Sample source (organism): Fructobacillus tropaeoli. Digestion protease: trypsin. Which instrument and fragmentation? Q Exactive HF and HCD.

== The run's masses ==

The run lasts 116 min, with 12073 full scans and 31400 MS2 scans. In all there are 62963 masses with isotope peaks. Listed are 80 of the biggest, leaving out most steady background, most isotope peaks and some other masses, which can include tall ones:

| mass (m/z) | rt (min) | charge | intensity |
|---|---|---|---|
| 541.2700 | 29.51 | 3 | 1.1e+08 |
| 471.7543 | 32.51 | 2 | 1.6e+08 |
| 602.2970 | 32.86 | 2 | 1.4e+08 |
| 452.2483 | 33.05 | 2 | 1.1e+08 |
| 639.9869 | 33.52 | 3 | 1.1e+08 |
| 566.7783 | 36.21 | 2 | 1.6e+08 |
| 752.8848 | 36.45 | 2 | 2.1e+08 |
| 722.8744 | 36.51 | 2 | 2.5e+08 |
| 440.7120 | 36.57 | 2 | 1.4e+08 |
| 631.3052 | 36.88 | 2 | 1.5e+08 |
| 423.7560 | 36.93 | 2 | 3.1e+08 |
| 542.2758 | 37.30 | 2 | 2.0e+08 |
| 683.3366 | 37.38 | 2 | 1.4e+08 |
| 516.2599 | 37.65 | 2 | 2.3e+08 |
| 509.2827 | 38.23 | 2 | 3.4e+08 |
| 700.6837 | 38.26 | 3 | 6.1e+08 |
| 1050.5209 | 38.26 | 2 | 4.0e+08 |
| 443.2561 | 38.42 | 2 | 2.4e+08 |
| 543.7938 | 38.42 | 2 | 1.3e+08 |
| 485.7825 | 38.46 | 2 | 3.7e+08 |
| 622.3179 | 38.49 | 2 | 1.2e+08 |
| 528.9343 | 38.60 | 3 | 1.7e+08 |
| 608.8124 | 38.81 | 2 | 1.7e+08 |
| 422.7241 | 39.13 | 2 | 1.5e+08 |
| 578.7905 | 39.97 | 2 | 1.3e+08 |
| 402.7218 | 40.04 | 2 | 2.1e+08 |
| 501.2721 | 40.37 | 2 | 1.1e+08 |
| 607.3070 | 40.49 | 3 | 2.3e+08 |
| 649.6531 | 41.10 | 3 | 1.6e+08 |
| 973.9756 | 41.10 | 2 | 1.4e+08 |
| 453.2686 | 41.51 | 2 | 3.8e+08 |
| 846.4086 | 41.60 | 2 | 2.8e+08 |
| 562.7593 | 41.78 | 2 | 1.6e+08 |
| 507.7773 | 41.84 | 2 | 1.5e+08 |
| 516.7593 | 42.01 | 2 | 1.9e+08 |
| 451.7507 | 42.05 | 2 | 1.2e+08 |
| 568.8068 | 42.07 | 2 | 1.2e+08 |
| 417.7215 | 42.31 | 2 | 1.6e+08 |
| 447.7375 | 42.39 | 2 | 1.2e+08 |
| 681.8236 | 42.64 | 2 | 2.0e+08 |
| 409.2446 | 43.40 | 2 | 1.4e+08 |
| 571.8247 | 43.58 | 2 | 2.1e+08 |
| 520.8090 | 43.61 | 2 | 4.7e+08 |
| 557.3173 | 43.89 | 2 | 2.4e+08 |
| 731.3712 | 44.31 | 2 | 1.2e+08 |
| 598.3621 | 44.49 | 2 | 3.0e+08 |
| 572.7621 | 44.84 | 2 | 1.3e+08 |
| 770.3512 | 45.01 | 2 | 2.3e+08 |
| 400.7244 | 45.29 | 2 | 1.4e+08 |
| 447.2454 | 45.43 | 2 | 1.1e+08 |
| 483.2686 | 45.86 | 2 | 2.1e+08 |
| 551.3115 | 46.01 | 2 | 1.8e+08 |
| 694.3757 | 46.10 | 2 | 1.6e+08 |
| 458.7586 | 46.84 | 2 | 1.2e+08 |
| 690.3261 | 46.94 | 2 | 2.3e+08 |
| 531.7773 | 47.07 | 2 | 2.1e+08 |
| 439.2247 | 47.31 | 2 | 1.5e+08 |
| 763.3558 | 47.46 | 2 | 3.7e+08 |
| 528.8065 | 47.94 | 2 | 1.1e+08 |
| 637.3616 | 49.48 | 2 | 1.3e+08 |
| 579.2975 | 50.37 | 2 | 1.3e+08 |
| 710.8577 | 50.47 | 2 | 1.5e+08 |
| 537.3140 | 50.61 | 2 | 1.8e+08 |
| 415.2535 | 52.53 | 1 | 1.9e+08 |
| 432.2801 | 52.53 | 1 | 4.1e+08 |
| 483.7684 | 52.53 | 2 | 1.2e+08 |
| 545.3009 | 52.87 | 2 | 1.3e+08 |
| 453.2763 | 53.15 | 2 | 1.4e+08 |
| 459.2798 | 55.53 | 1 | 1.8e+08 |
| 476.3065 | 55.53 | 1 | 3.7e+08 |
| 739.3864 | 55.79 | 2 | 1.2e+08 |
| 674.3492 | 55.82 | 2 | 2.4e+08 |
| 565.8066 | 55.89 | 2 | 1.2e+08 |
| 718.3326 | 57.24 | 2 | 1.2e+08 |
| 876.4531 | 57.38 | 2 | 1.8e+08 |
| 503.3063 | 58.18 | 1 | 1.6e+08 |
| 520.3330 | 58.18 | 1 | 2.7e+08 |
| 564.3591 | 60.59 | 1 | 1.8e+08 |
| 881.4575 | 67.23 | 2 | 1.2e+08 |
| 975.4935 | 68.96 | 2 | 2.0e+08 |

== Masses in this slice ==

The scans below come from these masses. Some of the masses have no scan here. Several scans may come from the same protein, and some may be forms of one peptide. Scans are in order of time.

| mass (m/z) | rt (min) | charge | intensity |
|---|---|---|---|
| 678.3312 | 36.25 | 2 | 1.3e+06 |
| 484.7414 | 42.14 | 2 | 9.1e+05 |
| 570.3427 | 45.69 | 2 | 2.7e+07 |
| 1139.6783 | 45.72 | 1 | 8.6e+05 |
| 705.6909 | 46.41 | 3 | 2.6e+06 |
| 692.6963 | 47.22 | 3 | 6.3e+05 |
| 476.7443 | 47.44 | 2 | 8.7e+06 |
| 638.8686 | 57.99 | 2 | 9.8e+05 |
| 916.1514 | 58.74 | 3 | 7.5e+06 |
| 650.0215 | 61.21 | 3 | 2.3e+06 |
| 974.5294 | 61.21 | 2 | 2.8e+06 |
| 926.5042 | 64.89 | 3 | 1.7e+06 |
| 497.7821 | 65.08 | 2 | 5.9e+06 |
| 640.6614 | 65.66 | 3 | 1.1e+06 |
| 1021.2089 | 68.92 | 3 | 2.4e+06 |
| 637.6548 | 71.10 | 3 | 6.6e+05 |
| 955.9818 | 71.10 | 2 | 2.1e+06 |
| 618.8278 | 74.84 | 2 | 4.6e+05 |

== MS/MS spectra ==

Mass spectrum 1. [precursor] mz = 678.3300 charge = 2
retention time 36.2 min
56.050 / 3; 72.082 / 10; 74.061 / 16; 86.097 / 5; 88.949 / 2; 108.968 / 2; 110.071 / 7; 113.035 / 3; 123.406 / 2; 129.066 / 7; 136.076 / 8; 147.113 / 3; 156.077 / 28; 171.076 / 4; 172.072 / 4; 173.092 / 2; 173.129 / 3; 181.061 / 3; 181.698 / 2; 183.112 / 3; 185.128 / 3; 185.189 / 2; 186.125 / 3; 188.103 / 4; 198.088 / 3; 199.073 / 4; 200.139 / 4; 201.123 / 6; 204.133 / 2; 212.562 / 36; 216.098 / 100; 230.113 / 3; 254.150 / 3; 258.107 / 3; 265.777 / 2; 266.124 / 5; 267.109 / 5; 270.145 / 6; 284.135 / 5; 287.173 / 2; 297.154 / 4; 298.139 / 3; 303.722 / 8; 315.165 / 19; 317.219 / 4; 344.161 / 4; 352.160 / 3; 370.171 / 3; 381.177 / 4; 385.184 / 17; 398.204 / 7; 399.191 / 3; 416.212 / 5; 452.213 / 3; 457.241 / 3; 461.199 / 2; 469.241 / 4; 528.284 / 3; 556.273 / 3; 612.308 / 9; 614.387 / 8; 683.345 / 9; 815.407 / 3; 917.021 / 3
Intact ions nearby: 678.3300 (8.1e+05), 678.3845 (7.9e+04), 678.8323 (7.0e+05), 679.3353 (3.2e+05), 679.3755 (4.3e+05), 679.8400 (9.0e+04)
Peak identities: 216.098 -> b2; 156.077 -> y1; 315.165 -> b3; 385.184 -> y3; 74.061 -> a1; 72.082 -> immonium V; 612.308 -> y6; 683.345 -> y7; 398.204 -> b4-H2O; 110.071 -> immonium H; 129.066 -> int AG; 201.123 -> int VT; 267.109 -> y2-NH3; 266.124 -> y2-H2O; 86.097 -> immonium L/I; 416.212 -> b4; 284.135 -> y2; 199.073 -> b2-NH3; 297.154 -> b3-H2O; 469.241 -> b5-H2O; 188.103 -> a2; 173.129 -> int VT-CO; 258.107 -> int AGE; 399.191 -> b4-NH3; 230.113 -> int TQ; 183.112 -> int VT-H2O; 198.088 -> b2-H2O; 298.139 -> b3-NH3; 173.092 -> int TA; 287.173 -> a3
Proposed peptide: TNVTAGEAGGITQH, high

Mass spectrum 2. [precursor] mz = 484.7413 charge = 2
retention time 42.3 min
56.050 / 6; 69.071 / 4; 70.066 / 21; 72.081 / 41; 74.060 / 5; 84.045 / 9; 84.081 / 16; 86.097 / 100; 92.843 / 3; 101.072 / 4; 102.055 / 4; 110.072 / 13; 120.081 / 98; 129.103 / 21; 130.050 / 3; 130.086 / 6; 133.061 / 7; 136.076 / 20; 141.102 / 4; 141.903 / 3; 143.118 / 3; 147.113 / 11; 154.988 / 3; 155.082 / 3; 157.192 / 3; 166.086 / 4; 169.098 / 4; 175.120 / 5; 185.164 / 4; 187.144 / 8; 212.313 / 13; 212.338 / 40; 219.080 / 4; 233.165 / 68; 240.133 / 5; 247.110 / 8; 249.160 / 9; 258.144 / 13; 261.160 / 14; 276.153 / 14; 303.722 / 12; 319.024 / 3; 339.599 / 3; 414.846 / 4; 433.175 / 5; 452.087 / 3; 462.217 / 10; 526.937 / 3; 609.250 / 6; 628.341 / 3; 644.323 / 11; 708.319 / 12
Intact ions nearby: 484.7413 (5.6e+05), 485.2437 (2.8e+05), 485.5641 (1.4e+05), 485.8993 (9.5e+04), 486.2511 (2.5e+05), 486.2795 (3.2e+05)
Peak identities: 86.097 -> immonium L/I; 120.081 -> immonium F; 233.165 -> a2; 72.081 -> immonium V; 129.103 -> y1-H2O; 84.081 -> immonium K-NH3; 261.160 -> b2; 276.153 -> y2; 258.144 -> y2-H2O; 708.319 -> y6; 147.113 -> y1; 644.323 -> y6-CH4SO; 462.217 -> y4; 84.045 -> immonium E-H2O; 247.110 -> int VM[Oxidation]; 609.250 -> y5; 130.086 -> y1-NH3; 433.175 -> int VM[Oxidation]AD; 102.055 -> immonium E; 219.080 -> int M[Oxidation]A
Proposed peptide: FIVM[Oxidation]ADEK, high

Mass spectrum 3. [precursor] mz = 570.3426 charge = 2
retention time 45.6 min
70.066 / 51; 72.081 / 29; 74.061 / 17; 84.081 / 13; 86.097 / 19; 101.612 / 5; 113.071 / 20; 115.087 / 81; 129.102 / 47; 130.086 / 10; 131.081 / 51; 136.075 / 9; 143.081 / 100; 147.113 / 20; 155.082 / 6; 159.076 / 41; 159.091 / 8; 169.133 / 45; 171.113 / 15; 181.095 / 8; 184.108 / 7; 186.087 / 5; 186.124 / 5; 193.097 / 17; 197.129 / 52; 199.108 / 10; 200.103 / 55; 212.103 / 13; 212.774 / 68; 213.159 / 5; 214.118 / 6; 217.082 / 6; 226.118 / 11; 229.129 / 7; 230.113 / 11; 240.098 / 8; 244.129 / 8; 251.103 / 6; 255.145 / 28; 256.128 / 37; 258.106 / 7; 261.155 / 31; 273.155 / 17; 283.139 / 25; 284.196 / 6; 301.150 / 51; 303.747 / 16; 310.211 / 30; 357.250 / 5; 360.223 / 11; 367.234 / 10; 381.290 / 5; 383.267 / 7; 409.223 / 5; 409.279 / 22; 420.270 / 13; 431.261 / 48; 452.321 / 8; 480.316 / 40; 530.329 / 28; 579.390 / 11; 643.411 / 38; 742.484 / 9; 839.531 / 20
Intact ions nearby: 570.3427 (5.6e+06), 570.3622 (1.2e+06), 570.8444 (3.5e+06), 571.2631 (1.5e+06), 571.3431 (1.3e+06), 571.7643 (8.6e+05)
Peak identities: 143.081 -> b2; 115.087 -> a2; 200.103 -> b3; 197.129 -> int PV; 70.066 -> immonium P; 131.081 -> int GT-CO; 301.150 -> b4; 431.261 -> y4; 129.102 -> y1-H2O; 169.133 -> int PV-CO; 159.076 -> int GT; 480.316 -> int PVIVA; 643.411 -> y6; 256.128 -> int GTP; 261.155 -> y2; 310.211 -> int PVI; 72.081 -> immonium V; 530.329 -> y5; 283.139 -> b4-H2O; 409.279 -> int PVIV; 839.531 -> y8; 147.113 -> y1; 86.097 -> immonium L/I; 273.155 -> a4; 74.061 -> immonium T; 171.113 -> int VA; 212.103 -> int AGT-H2O; 84.081 -> immonium K-NH3; 420.270 -> y8++; 230.113 -> int AGT; 579.390 -> int PVIVAV; 360.223 -> y3; 130.086 -> y1-NH3; 199.108 -> int TP; 742.484 -> y7; 244.129 -> y2-NH3; 181.095 -> int TP-H2O; 383.267 -> int VIVA; 214.118 -> int VN; 284.196 -> int IVA; 213.159 -> int VI; 186.124 -> int VN-CO
Proposed peptide: AAGTPVIVAVNK, high

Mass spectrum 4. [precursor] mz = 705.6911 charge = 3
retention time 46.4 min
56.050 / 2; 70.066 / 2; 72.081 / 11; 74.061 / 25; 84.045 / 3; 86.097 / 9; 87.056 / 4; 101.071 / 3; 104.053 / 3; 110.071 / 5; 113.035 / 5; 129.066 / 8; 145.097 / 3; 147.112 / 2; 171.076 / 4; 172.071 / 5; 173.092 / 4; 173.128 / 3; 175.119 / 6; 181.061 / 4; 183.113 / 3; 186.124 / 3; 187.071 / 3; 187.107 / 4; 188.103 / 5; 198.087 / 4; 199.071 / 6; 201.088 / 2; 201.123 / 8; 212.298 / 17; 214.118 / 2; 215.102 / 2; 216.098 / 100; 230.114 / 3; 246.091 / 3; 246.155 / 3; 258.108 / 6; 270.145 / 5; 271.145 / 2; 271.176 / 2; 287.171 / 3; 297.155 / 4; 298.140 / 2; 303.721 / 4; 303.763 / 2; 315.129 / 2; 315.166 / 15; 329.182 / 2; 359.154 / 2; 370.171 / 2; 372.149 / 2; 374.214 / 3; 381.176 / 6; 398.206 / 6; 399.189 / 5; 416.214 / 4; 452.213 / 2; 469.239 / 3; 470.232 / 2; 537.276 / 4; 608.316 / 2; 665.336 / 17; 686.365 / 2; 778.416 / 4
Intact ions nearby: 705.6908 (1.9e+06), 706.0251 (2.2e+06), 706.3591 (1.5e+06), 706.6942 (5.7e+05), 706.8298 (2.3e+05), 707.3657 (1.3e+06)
Relative to scan 1, the neutral mass is about 759.41 Da heavier. Shared peaks include scan 1's b2, b3 and b4.
Peak identities: 216.098 -> b2; 74.061 -> a1; 665.336 -> y6; 315.166 -> b3; 72.081 -> immonium V; 86.097 -> immonium L/I; 129.066 -> int AG; 201.123 -> int VT; 199.071 -> b2-NH3; 175.119 -> y1; 398.206 -> b4-H2O; 258.108 -> int AGE; 188.103 -> a2; 399.189 -> b4-NH3; 110.071 -> immonium H; 537.276 -> y4; 297.155 -> b3-H2O; 416.214 -> b4; 198.087 -> b2-H2O; 778.416 -> y7; 87.056 -> immonium N; 173.092 -> int TA; 186.124 -> int NV-CO; 230.114 -> int TQ; 374.214 -> y3; 145.097 -> int TA-CO; 187.071 -> int GE; 246.155 -> y2; 183.113 -> int VT-H2O; 173.128 -> int VT-CO; 469.239 -> b5-H2O; 84.045 -> immonium E-H2O; 101.071 -> immonium Q; 287.171 -> a3; 214.118 -> int NV; 608.316 -> y5; 359.154 -> int TAGE; 329.182 -> int VTAG; 201.088 -> int EA; 315.129 -> int GEAG; 298.140 -> b3-NH3; 686.365 -> y13++
Proposed peptide: TNVTAGEAGGITQHIGAYQAR, high

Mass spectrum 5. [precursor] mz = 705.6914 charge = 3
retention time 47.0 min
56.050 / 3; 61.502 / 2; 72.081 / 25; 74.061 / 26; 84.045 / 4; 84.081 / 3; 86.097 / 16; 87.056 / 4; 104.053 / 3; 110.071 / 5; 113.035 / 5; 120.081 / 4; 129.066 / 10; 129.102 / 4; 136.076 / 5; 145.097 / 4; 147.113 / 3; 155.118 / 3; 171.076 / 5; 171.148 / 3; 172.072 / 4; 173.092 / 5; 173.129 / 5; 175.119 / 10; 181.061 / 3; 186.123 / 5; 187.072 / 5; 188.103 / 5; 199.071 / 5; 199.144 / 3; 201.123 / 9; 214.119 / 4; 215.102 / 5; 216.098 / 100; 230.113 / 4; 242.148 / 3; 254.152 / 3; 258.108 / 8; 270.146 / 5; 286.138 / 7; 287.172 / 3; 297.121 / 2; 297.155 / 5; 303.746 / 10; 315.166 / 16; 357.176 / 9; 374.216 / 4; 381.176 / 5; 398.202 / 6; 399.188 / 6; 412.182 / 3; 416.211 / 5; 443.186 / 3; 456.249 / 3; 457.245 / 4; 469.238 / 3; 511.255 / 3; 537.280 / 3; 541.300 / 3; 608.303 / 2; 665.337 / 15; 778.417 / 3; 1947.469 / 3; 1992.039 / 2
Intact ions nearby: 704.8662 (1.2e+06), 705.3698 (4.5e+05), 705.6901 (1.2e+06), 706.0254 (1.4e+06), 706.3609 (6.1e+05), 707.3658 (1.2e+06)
Same precursor as scan 4. Shared peaks include that scan's b3, b4, y1, y3, y4, y5, y6 and y7.
Peak identities: 216.098 -> b2; 74.061 -> a1; 72.081 -> immonium V; 86.097 -> immonium L/I; 315.166 -> b3; 665.337 -> y6; 175.119 -> y1; 129.066 -> int AG; 201.123 -> int VT; 258.108 -> int AGE; 398.202 -> b4-H2O; 399.188 -> b4-NH3; 297.155 -> b3-H2O; 186.123 -> int NV-CO; 173.092 -> int TA; 173.129 -> int VT-CO; 416.211 -> b4; 136.076 -> immonium Y; 199.071 -> b2-NH3; 188.103 -> a2; 110.071 -> immonium H; 187.072 -> int GE; 87.056 -> immonium N; 84.045 -> immonium E-H2O; 214.119 -> int NV; 145.097 -> int TA-CO; 374.216 -> y3; 230.113 -> int TQ; 778.417 -> y7; 537.280 -> y4; 469.238 -> b5-H2O; 287.172 -> a3; 242.148 -> int IGA; 608.303 -> y5
Proposed peptide: TNVTAGEAGGITQHIGAYQAR, fairly high

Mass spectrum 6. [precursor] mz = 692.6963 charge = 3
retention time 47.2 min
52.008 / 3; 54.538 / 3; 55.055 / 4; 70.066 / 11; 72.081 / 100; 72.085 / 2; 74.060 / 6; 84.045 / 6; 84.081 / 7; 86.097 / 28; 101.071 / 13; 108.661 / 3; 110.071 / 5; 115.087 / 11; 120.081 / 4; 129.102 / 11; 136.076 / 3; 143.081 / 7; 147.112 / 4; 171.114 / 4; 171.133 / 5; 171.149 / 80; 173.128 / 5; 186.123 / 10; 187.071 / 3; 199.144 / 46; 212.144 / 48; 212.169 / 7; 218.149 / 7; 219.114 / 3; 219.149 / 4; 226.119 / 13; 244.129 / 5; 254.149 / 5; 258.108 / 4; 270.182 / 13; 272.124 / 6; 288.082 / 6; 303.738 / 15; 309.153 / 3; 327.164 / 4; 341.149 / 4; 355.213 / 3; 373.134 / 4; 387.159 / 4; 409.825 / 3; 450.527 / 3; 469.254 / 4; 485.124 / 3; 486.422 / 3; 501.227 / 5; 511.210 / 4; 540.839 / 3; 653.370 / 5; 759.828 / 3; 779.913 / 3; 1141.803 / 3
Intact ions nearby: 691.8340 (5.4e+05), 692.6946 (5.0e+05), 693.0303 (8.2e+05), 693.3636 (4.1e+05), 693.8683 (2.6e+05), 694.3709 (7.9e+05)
Peak identities: 72.081 -> immonium V; 171.149 -> a2; 199.144 -> b2; 86.097 -> immonium L/I; 101.071 -> immonium Q; 226.119 -> int QP; 270.182 -> b3; 70.066 -> immonium P; 115.087 -> int AA-CO; 129.102 -> y1-H2O; 84.081 -> immonium K-NH3; 143.081 -> int AA; 218.149 -> y2; 272.124 -> int DGV; 84.045 -> immonium E-H2O; 74.060 -> y1++; 288.082 -> int DDG; 653.370 -> y6; 110.071 -> immonium H; 147.112 -> y1; 373.134 -> int AADD; 258.108 -> int AAD; 469.254 -> y4; 171.114 -> int VA; 327.164 -> int PQT; 187.071 -> int AD; 355.213 -> y3; 309.153 -> int PQT-H2O
Proposed peptide: VVAADDGVQPQTIEAINHAK, medium

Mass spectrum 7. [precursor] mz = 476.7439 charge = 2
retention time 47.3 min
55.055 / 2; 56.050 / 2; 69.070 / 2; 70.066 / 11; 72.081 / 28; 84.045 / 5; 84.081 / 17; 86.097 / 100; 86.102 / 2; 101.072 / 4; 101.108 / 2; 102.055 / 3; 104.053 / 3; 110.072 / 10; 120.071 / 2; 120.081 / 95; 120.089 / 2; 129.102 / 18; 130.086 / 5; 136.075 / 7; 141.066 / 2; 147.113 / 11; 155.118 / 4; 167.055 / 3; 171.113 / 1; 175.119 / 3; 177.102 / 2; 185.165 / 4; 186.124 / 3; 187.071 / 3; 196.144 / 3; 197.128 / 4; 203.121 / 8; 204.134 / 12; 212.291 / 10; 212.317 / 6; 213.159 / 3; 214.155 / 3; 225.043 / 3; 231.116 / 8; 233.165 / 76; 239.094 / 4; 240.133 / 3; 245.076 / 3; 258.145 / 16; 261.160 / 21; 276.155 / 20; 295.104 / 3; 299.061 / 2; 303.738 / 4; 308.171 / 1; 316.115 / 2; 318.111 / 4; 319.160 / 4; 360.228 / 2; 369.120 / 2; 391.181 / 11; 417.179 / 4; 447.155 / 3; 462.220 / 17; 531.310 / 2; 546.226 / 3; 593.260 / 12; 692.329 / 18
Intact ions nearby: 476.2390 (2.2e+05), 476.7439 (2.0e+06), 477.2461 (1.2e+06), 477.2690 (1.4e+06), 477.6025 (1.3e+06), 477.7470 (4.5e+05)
Compared with scan 2, this peptide measures about 15.99 Da lighter. Shared peaks include that scan's b2, y1, y2 and y4. Moved by the same mass: that scan's y5 to 593.260, y6 to 692.329.
Peak identities: 86.097 -> immonium L/I; 120.081 -> immonium F; 233.165 -> a2; 72.081 -> immonium V; 261.160 -> b2; 276.155 -> y2; 692.329 -> y6; 129.102 -> y1-H2O; 84.081 -> immonium K-NH3; 462.220 -> y4; 258.145 -> y2-H2O; 593.260 -> y5; 147.113 -> y1; 391.181 -> y3; 203.121 -> int VM-CO; 231.116 -> int VM; 130.086 -> y1-NH3; 84.045 -> immonium E-H2O; 417.179 -> int VMAD; 185.165 -> int IV-CO; 318.111 -> int MAD; 102.055 -> immonium E; 213.159 -> int IV; 245.076 -> int DE; 447.155 -> int MADE; 187.071 -> int AD; 104.053 -> immonium M; 316.115 -> int ADE; 360.228 -> b3; 101.108 -> immonium K
Proposed peptide: FIVMADEK, high

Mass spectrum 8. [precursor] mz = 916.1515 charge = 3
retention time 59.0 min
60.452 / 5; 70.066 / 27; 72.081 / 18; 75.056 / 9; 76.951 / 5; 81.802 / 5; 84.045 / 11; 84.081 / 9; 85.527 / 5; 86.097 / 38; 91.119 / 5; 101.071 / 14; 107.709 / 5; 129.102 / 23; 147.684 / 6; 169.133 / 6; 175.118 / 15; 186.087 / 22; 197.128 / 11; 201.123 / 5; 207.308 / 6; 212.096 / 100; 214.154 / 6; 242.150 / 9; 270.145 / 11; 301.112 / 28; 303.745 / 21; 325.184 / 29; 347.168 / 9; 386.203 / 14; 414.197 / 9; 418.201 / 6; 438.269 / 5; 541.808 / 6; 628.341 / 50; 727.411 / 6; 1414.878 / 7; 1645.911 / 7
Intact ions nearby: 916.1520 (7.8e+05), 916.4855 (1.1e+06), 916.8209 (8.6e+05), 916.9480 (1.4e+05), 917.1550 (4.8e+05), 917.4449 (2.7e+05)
Peak identities: 628.341 -> y6; 86.097 -> immonium L/I; 325.184 -> int PVQ; 301.112 -> b3; 70.066 -> immonium P; 186.087 -> b2; 72.081 -> immonium V; 175.118 -> y1; 386.203 -> a4; 101.071 -> immonium Q; 84.045 -> immonium E-H2O; 270.145 -> int PAT; 84.081 -> immonium K-NH3; 242.150 -> int LAG; 347.168 -> y3; 414.197 -> b4; 727.411 -> y7; 418.201 -> y4; 438.269 -> int PVQI
Proposed peptide: GQDIDAAKPATPVQITGLNEVPLAGDR, fairly high

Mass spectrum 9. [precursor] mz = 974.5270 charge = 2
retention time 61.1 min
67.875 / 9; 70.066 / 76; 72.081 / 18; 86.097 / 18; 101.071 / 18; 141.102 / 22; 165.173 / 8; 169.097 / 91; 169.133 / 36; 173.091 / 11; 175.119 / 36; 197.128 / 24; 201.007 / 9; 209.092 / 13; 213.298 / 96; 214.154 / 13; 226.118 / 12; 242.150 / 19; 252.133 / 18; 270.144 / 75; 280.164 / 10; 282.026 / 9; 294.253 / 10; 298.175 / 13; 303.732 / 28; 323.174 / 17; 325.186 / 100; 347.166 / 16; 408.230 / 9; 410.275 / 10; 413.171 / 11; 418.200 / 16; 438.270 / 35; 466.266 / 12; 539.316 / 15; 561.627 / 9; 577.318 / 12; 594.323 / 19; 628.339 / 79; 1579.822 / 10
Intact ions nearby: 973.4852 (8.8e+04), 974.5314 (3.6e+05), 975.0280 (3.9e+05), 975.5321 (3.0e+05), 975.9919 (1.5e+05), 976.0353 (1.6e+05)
Compared with scan 8, the neutral mass is about 798.39 Da lighter. The peaks in common include scan 8's y1, y3, y4 and y6.
Peak identities: 325.186 -> int PVQ; 169.097 -> b2; 628.339 -> y6; 70.066 -> immonium P; 270.144 -> b3; 169.133 -> int PV-CO; 175.119 -> y1; 438.270 -> a5; 197.128 -> int PV; 141.102 -> a2; 594.323 -> b6; 242.150 -> a3; 101.071 -> immonium Q; 86.097 -> immonium L/I; 72.081 -> immonium V; 252.133 -> b3-H2O; 347.166 -> y3; 418.200 -> y4; 539.316 -> int PVQIT; 298.175 -> int TPV; 466.266 -> b5; 173.091 -> int AT; 280.164 -> int TPV-H2O
Proposed peptide: PATPVQITGLNEVPLAGDR, fairly high

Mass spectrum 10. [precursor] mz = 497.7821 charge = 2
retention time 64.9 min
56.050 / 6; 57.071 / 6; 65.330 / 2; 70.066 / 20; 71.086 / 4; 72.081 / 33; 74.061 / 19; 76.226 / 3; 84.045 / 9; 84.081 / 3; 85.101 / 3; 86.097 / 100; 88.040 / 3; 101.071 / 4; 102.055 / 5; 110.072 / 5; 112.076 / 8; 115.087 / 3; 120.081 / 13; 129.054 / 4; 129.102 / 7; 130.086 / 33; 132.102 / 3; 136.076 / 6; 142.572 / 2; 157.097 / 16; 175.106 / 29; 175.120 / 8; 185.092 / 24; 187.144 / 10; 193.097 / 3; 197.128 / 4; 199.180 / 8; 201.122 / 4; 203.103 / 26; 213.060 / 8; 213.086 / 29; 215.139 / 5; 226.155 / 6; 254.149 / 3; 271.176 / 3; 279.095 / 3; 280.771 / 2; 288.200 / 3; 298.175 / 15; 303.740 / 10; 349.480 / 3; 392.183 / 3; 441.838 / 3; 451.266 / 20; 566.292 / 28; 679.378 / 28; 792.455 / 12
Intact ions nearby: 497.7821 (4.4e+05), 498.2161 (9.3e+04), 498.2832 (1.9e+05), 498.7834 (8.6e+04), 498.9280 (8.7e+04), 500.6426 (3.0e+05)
Peak identities: 86.097 -> immonium L/I; 175.106 -> a2; 679.378 -> y5; 566.292 -> y4; 203.103 -> b2; 185.092 -> b2-H2O; 451.266 -> y3; 74.061 -> a1; 298.175 -> b3-H2O; 792.455 -> y6; 187.144 -> int TL-CO; 175.120 -> y1; 136.076 -> immonium Y; 215.139 -> int TL; 197.128 -> int TL-H2O; 288.200 -> y2; 279.095 -> int DY; 392.183 -> int LDY; 271.176 -> y2-NH3; 88.040 -> immonium D
Proposed peptide: TTLLDYLR, high

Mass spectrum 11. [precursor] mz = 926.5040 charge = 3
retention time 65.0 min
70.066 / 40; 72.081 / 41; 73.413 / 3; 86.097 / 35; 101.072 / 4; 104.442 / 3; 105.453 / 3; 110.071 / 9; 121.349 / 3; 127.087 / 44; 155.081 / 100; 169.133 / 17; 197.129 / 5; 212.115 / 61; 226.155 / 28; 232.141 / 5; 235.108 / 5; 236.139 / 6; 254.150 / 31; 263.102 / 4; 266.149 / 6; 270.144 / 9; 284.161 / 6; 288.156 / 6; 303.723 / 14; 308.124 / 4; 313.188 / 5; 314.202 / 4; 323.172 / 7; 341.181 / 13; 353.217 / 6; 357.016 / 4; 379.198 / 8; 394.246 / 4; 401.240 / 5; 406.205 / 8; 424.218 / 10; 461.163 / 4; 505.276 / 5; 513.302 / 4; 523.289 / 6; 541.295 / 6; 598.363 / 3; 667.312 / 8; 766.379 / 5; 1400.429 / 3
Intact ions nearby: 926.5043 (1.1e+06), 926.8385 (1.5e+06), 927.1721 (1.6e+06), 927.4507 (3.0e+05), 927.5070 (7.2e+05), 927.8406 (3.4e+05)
Peak identities: 155.081 -> b2; 127.087 -> a2; 72.081 -> immonium V; 70.066 -> immonium P; 86.097 -> immonium L/I; 254.150 -> b3; 226.155 -> a3; 169.133 -> int PV-CO; 341.181 -> b4; 424.218 -> b5-H2O; 110.071 -> immonium H; 270.144 -> int VST-H2O; 667.312 -> y6; 323.172 -> b4-H2O; 284.161 -> int PVS; 236.139 -> b3-H2O; 523.289 -> b6-H2O; 266.149 -> int PVS-H2O; 288.156 -> int VST; 541.295 -> b6; 232.141 -> y2; 197.129 -> int PV; 401.240 -> int STVL; 766.379 -> y7; 313.188 -> a4; 101.072 -> immonium Q; 513.302 -> a6
Proposed peptide: GPVSTVLIQQGTLHVGDPIVVGNTYGR, fairly high

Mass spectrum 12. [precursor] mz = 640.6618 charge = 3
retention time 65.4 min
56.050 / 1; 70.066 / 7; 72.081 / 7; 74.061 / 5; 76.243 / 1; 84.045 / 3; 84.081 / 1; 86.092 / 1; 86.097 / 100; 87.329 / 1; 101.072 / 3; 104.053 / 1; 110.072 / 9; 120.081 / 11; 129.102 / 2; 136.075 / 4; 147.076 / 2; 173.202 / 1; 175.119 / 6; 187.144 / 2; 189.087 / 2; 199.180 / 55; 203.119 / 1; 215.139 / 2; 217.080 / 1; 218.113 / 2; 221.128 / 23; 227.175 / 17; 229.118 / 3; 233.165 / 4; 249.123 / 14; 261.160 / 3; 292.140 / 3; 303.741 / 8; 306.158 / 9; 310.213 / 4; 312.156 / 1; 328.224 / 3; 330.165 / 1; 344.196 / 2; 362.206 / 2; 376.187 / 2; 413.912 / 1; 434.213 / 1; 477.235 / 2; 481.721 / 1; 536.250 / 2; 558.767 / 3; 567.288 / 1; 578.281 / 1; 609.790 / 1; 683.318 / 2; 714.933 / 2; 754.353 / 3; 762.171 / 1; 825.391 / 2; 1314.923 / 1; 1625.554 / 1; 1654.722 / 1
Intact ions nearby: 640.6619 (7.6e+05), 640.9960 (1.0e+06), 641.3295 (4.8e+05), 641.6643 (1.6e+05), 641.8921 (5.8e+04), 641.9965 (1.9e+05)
Peak identities: 86.097 -> immonium L/I; 199.180 -> a2; 221.128 -> int TF-CO; 227.175 -> b2; 249.123 -> int TF; 120.081 -> immonium F; 306.158 -> y2; 110.072 -> immonium H; 70.066 -> immonium P; 175.119 -> y1; 74.061 -> immonium T; 233.165 -> int FL-CO; 310.213 -> b3-H2O; 328.224 -> b3; 754.353 -> y6; 292.140 -> int PGH; 229.118 -> int LD; 558.767 -> y10++; 84.045 -> immonium E-H2O; 261.160 -> int FL; 825.391 -> y7; 362.206 -> int ITF; 477.235 -> int TFLD; 683.318 -> y5; 215.139 -> int IT; 376.187 -> int FLD; 187.144 -> int IT-CO; 344.196 -> int ITF-H2O; 536.250 -> y4; 189.087 -> int DT-CO; 312.156 -> int LDT-H2O; 104.053 -> immonium M; 434.213 -> int PGHAA; 330.165 -> int LDT; 217.080 -> int DT
Proposed peptide: LITFLDTPGHAAFTEMR, high

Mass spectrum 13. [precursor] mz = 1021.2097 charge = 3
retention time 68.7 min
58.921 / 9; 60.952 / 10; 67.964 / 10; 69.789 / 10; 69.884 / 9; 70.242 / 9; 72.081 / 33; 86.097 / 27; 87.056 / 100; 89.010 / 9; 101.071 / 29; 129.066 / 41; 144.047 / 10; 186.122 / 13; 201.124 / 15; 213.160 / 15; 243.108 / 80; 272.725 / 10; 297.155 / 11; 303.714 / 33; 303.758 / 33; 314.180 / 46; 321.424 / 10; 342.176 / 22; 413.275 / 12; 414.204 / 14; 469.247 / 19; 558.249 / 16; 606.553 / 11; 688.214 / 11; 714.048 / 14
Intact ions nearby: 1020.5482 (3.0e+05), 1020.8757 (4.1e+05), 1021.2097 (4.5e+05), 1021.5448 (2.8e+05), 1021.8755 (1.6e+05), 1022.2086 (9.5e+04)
Peak identities: 87.056 -> immonium N; 243.108 -> b3; 314.180 -> a4; 129.066 -> b2; 72.081 -> immonium V; 101.071 -> a2; 86.097 -> immonium L/I; 342.176 -> b4; 469.247 -> y4; 558.249 -> b6; 213.160 -> int VL; 201.124 -> y2-NH3; 413.275 -> int TVLV
Proposed peptide: GANVTDITVLVVAADDGVQPQTIEAINHAK via the M+2 peak, low

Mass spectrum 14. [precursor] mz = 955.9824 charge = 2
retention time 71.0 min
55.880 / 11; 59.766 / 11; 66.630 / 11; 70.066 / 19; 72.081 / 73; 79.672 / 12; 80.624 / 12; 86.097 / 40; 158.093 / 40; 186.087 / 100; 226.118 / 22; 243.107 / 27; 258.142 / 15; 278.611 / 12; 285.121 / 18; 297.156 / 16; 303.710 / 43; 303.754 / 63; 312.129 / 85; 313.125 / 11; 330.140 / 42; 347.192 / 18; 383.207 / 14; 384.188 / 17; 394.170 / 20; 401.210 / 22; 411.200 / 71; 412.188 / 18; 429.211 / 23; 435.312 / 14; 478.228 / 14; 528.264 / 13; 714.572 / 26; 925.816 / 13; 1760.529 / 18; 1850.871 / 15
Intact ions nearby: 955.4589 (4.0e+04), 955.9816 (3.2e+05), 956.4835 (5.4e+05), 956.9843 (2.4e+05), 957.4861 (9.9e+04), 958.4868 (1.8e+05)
Peak identities: 186.087 -> b2; 312.129 -> b4-H2O; 72.081 -> immonium V; 411.200 -> b5-H2O; 330.140 -> b4; 158.093 -> a2; 86.097 -> immonium L/I; 243.107 -> b3; 429.211 -> b5; 401.210 -> a5; 347.192 -> y3; 412.188 -> b5-NH3; 258.142 -> y2-H2O; 478.228 -> y4
Proposed peptide: NAGSVVTLDTLFNTMAEK, fairly high

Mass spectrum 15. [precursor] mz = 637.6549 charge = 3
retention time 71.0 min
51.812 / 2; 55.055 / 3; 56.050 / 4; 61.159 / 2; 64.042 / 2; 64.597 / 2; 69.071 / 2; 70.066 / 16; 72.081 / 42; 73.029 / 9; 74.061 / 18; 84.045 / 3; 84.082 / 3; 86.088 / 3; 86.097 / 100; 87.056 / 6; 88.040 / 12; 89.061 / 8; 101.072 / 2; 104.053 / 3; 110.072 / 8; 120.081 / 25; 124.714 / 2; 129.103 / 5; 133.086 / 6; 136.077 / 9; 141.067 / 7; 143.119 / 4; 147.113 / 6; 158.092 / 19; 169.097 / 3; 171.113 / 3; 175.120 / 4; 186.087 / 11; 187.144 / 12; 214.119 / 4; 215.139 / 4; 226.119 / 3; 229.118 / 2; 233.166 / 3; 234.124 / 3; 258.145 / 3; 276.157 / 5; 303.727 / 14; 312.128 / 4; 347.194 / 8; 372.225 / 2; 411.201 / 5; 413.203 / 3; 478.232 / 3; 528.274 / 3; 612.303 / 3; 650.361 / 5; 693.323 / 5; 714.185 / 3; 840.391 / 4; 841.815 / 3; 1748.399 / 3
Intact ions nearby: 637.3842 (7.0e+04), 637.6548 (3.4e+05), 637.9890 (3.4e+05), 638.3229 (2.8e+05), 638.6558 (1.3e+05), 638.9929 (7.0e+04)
Same neutral mass as scan 14, in a different charge state and at about the same time. Shared peaks include that scan's b2, y3 and y4.
Peak identities: 86.097 -> immonium L/I; 72.081 -> immonium V; 120.081 -> immonium F; 158.092 -> a2; 74.061 -> y1++; 187.144 -> int TL-CO; 88.040 -> immonium D; 186.087 -> b2; 347.194 -> y3; 147.113 -> y1; 87.056 -> a1; 411.201 -> b5-H2O; 129.103 -> y1-H2O; 693.323 -> y6; 276.157 -> y2; 840.391 -> y7; 215.139 -> int TL; 312.128 -> b4-H2O; 104.053 -> immonium M; 258.145 -> y2-H2O; 528.274 -> b6; 84.045 -> immonium E-H2O; 478.232 -> y4; 84.082 -> immonium K-NH3; 612.303 -> b7-NH3; 229.118 -> int LD
Proposed peptide: NAGSVVTLDTLFNTMAEK, fairly high

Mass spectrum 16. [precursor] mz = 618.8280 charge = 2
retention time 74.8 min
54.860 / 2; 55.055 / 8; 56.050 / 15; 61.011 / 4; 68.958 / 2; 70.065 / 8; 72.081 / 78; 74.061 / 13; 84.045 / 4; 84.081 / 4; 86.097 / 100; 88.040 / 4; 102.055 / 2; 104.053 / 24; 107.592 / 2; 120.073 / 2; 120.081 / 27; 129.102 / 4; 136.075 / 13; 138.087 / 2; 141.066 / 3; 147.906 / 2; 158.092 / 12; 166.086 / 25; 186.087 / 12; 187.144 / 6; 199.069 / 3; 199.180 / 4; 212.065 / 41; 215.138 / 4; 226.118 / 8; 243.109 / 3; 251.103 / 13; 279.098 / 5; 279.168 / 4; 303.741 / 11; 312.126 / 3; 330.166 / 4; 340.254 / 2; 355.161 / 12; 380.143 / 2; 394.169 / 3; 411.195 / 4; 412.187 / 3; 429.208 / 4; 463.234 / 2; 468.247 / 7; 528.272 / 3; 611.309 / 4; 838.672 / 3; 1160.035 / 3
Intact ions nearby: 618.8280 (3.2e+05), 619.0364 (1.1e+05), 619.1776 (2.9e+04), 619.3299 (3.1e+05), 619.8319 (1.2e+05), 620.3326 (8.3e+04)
Compared with scan 15, the neutral mass is about 674.30 Da lighter. The peaks in common include scan 15's b2 and b6. Shifted by that mass: that scan's y7 to 166.086 (y1 here).
Peak identities: 86.097 -> immonium L/I; 72.081 -> immonium V; 120.081 -> immonium F; 166.086 -> y1; 74.061 -> immonium T; 158.092 -> a2; 186.087 -> b2; 187.144 -> int TL-CO; 429.208 -> b5; 411.195 -> b5-H2O; 330.166 -> int TLD; 279.168 -> y2; 88.040 -> immonium D; 215.138 -> int TL; 611.309 -> b7-H2O; 312.126 -> b4-H2O; 528.272 -> b6; 412.187 -> b5-NH3; 243.109 -> b3
Proposed peptide: NAGSVVTLDTLF, high

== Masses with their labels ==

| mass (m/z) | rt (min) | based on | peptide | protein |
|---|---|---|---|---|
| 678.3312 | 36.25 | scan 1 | TNVTAGEAGGITQH | infB |
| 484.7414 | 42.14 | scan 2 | FIVM[Oxidation]ADEK | infB |
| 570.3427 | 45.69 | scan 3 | AAGTPVIVAVNK | infB |
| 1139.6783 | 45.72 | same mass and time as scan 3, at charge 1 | AAGTPVIVAVNK | infB |
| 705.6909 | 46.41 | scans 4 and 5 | TNVTAGEAGGITQHIGAYQAR | infB |
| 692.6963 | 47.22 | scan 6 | VVAADDGVQPQTIEAINHAK (uncertain) | infB, if the peptide is right |
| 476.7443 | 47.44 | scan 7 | FIVMADEK | infB |
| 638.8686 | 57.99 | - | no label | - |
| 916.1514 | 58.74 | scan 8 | GQDIDAAKPATPVQITGLNEVPLAGDR | infB |
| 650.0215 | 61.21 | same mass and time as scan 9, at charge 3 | PATPVQITGLNEVPLAGDR | infB |
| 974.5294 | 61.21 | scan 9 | PATPVQITGLNEVPLAGDR | infB |
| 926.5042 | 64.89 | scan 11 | GPVSTVLIQQGTLHVGDPIVVGNTYGR | infB |
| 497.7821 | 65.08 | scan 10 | TTLLDYLR | infB |
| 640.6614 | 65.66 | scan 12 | LITFLDTPGHAAFTEMR | infB |
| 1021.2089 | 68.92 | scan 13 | GANVTDITVLVVAADDGVQPQTIEAINHAK via the M+2 peak (uncertain) | infB, if the peptide is right |
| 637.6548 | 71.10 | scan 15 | NAGSVVTLDTLFNTMAEK | infB |
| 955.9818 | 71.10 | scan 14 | NAGSVVTLDTLFNTMAEK | infB |
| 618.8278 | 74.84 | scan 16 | NAGSVVTLDTLF | infB |

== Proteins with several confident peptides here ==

- Scans 1, 2, 3, 4, 5, 7, 8, 9, 10, 11, 12, 14, 15 and 16: 11 peptides of Translation initiation factor IF-2 (infB, A0ABM9MM95). These scans cover residues 338-345, 347-367, 372-388, 421-432, 512-538, 547-581 and 600-617 of its 821 residues. Scans 6 and 13 may belong here too.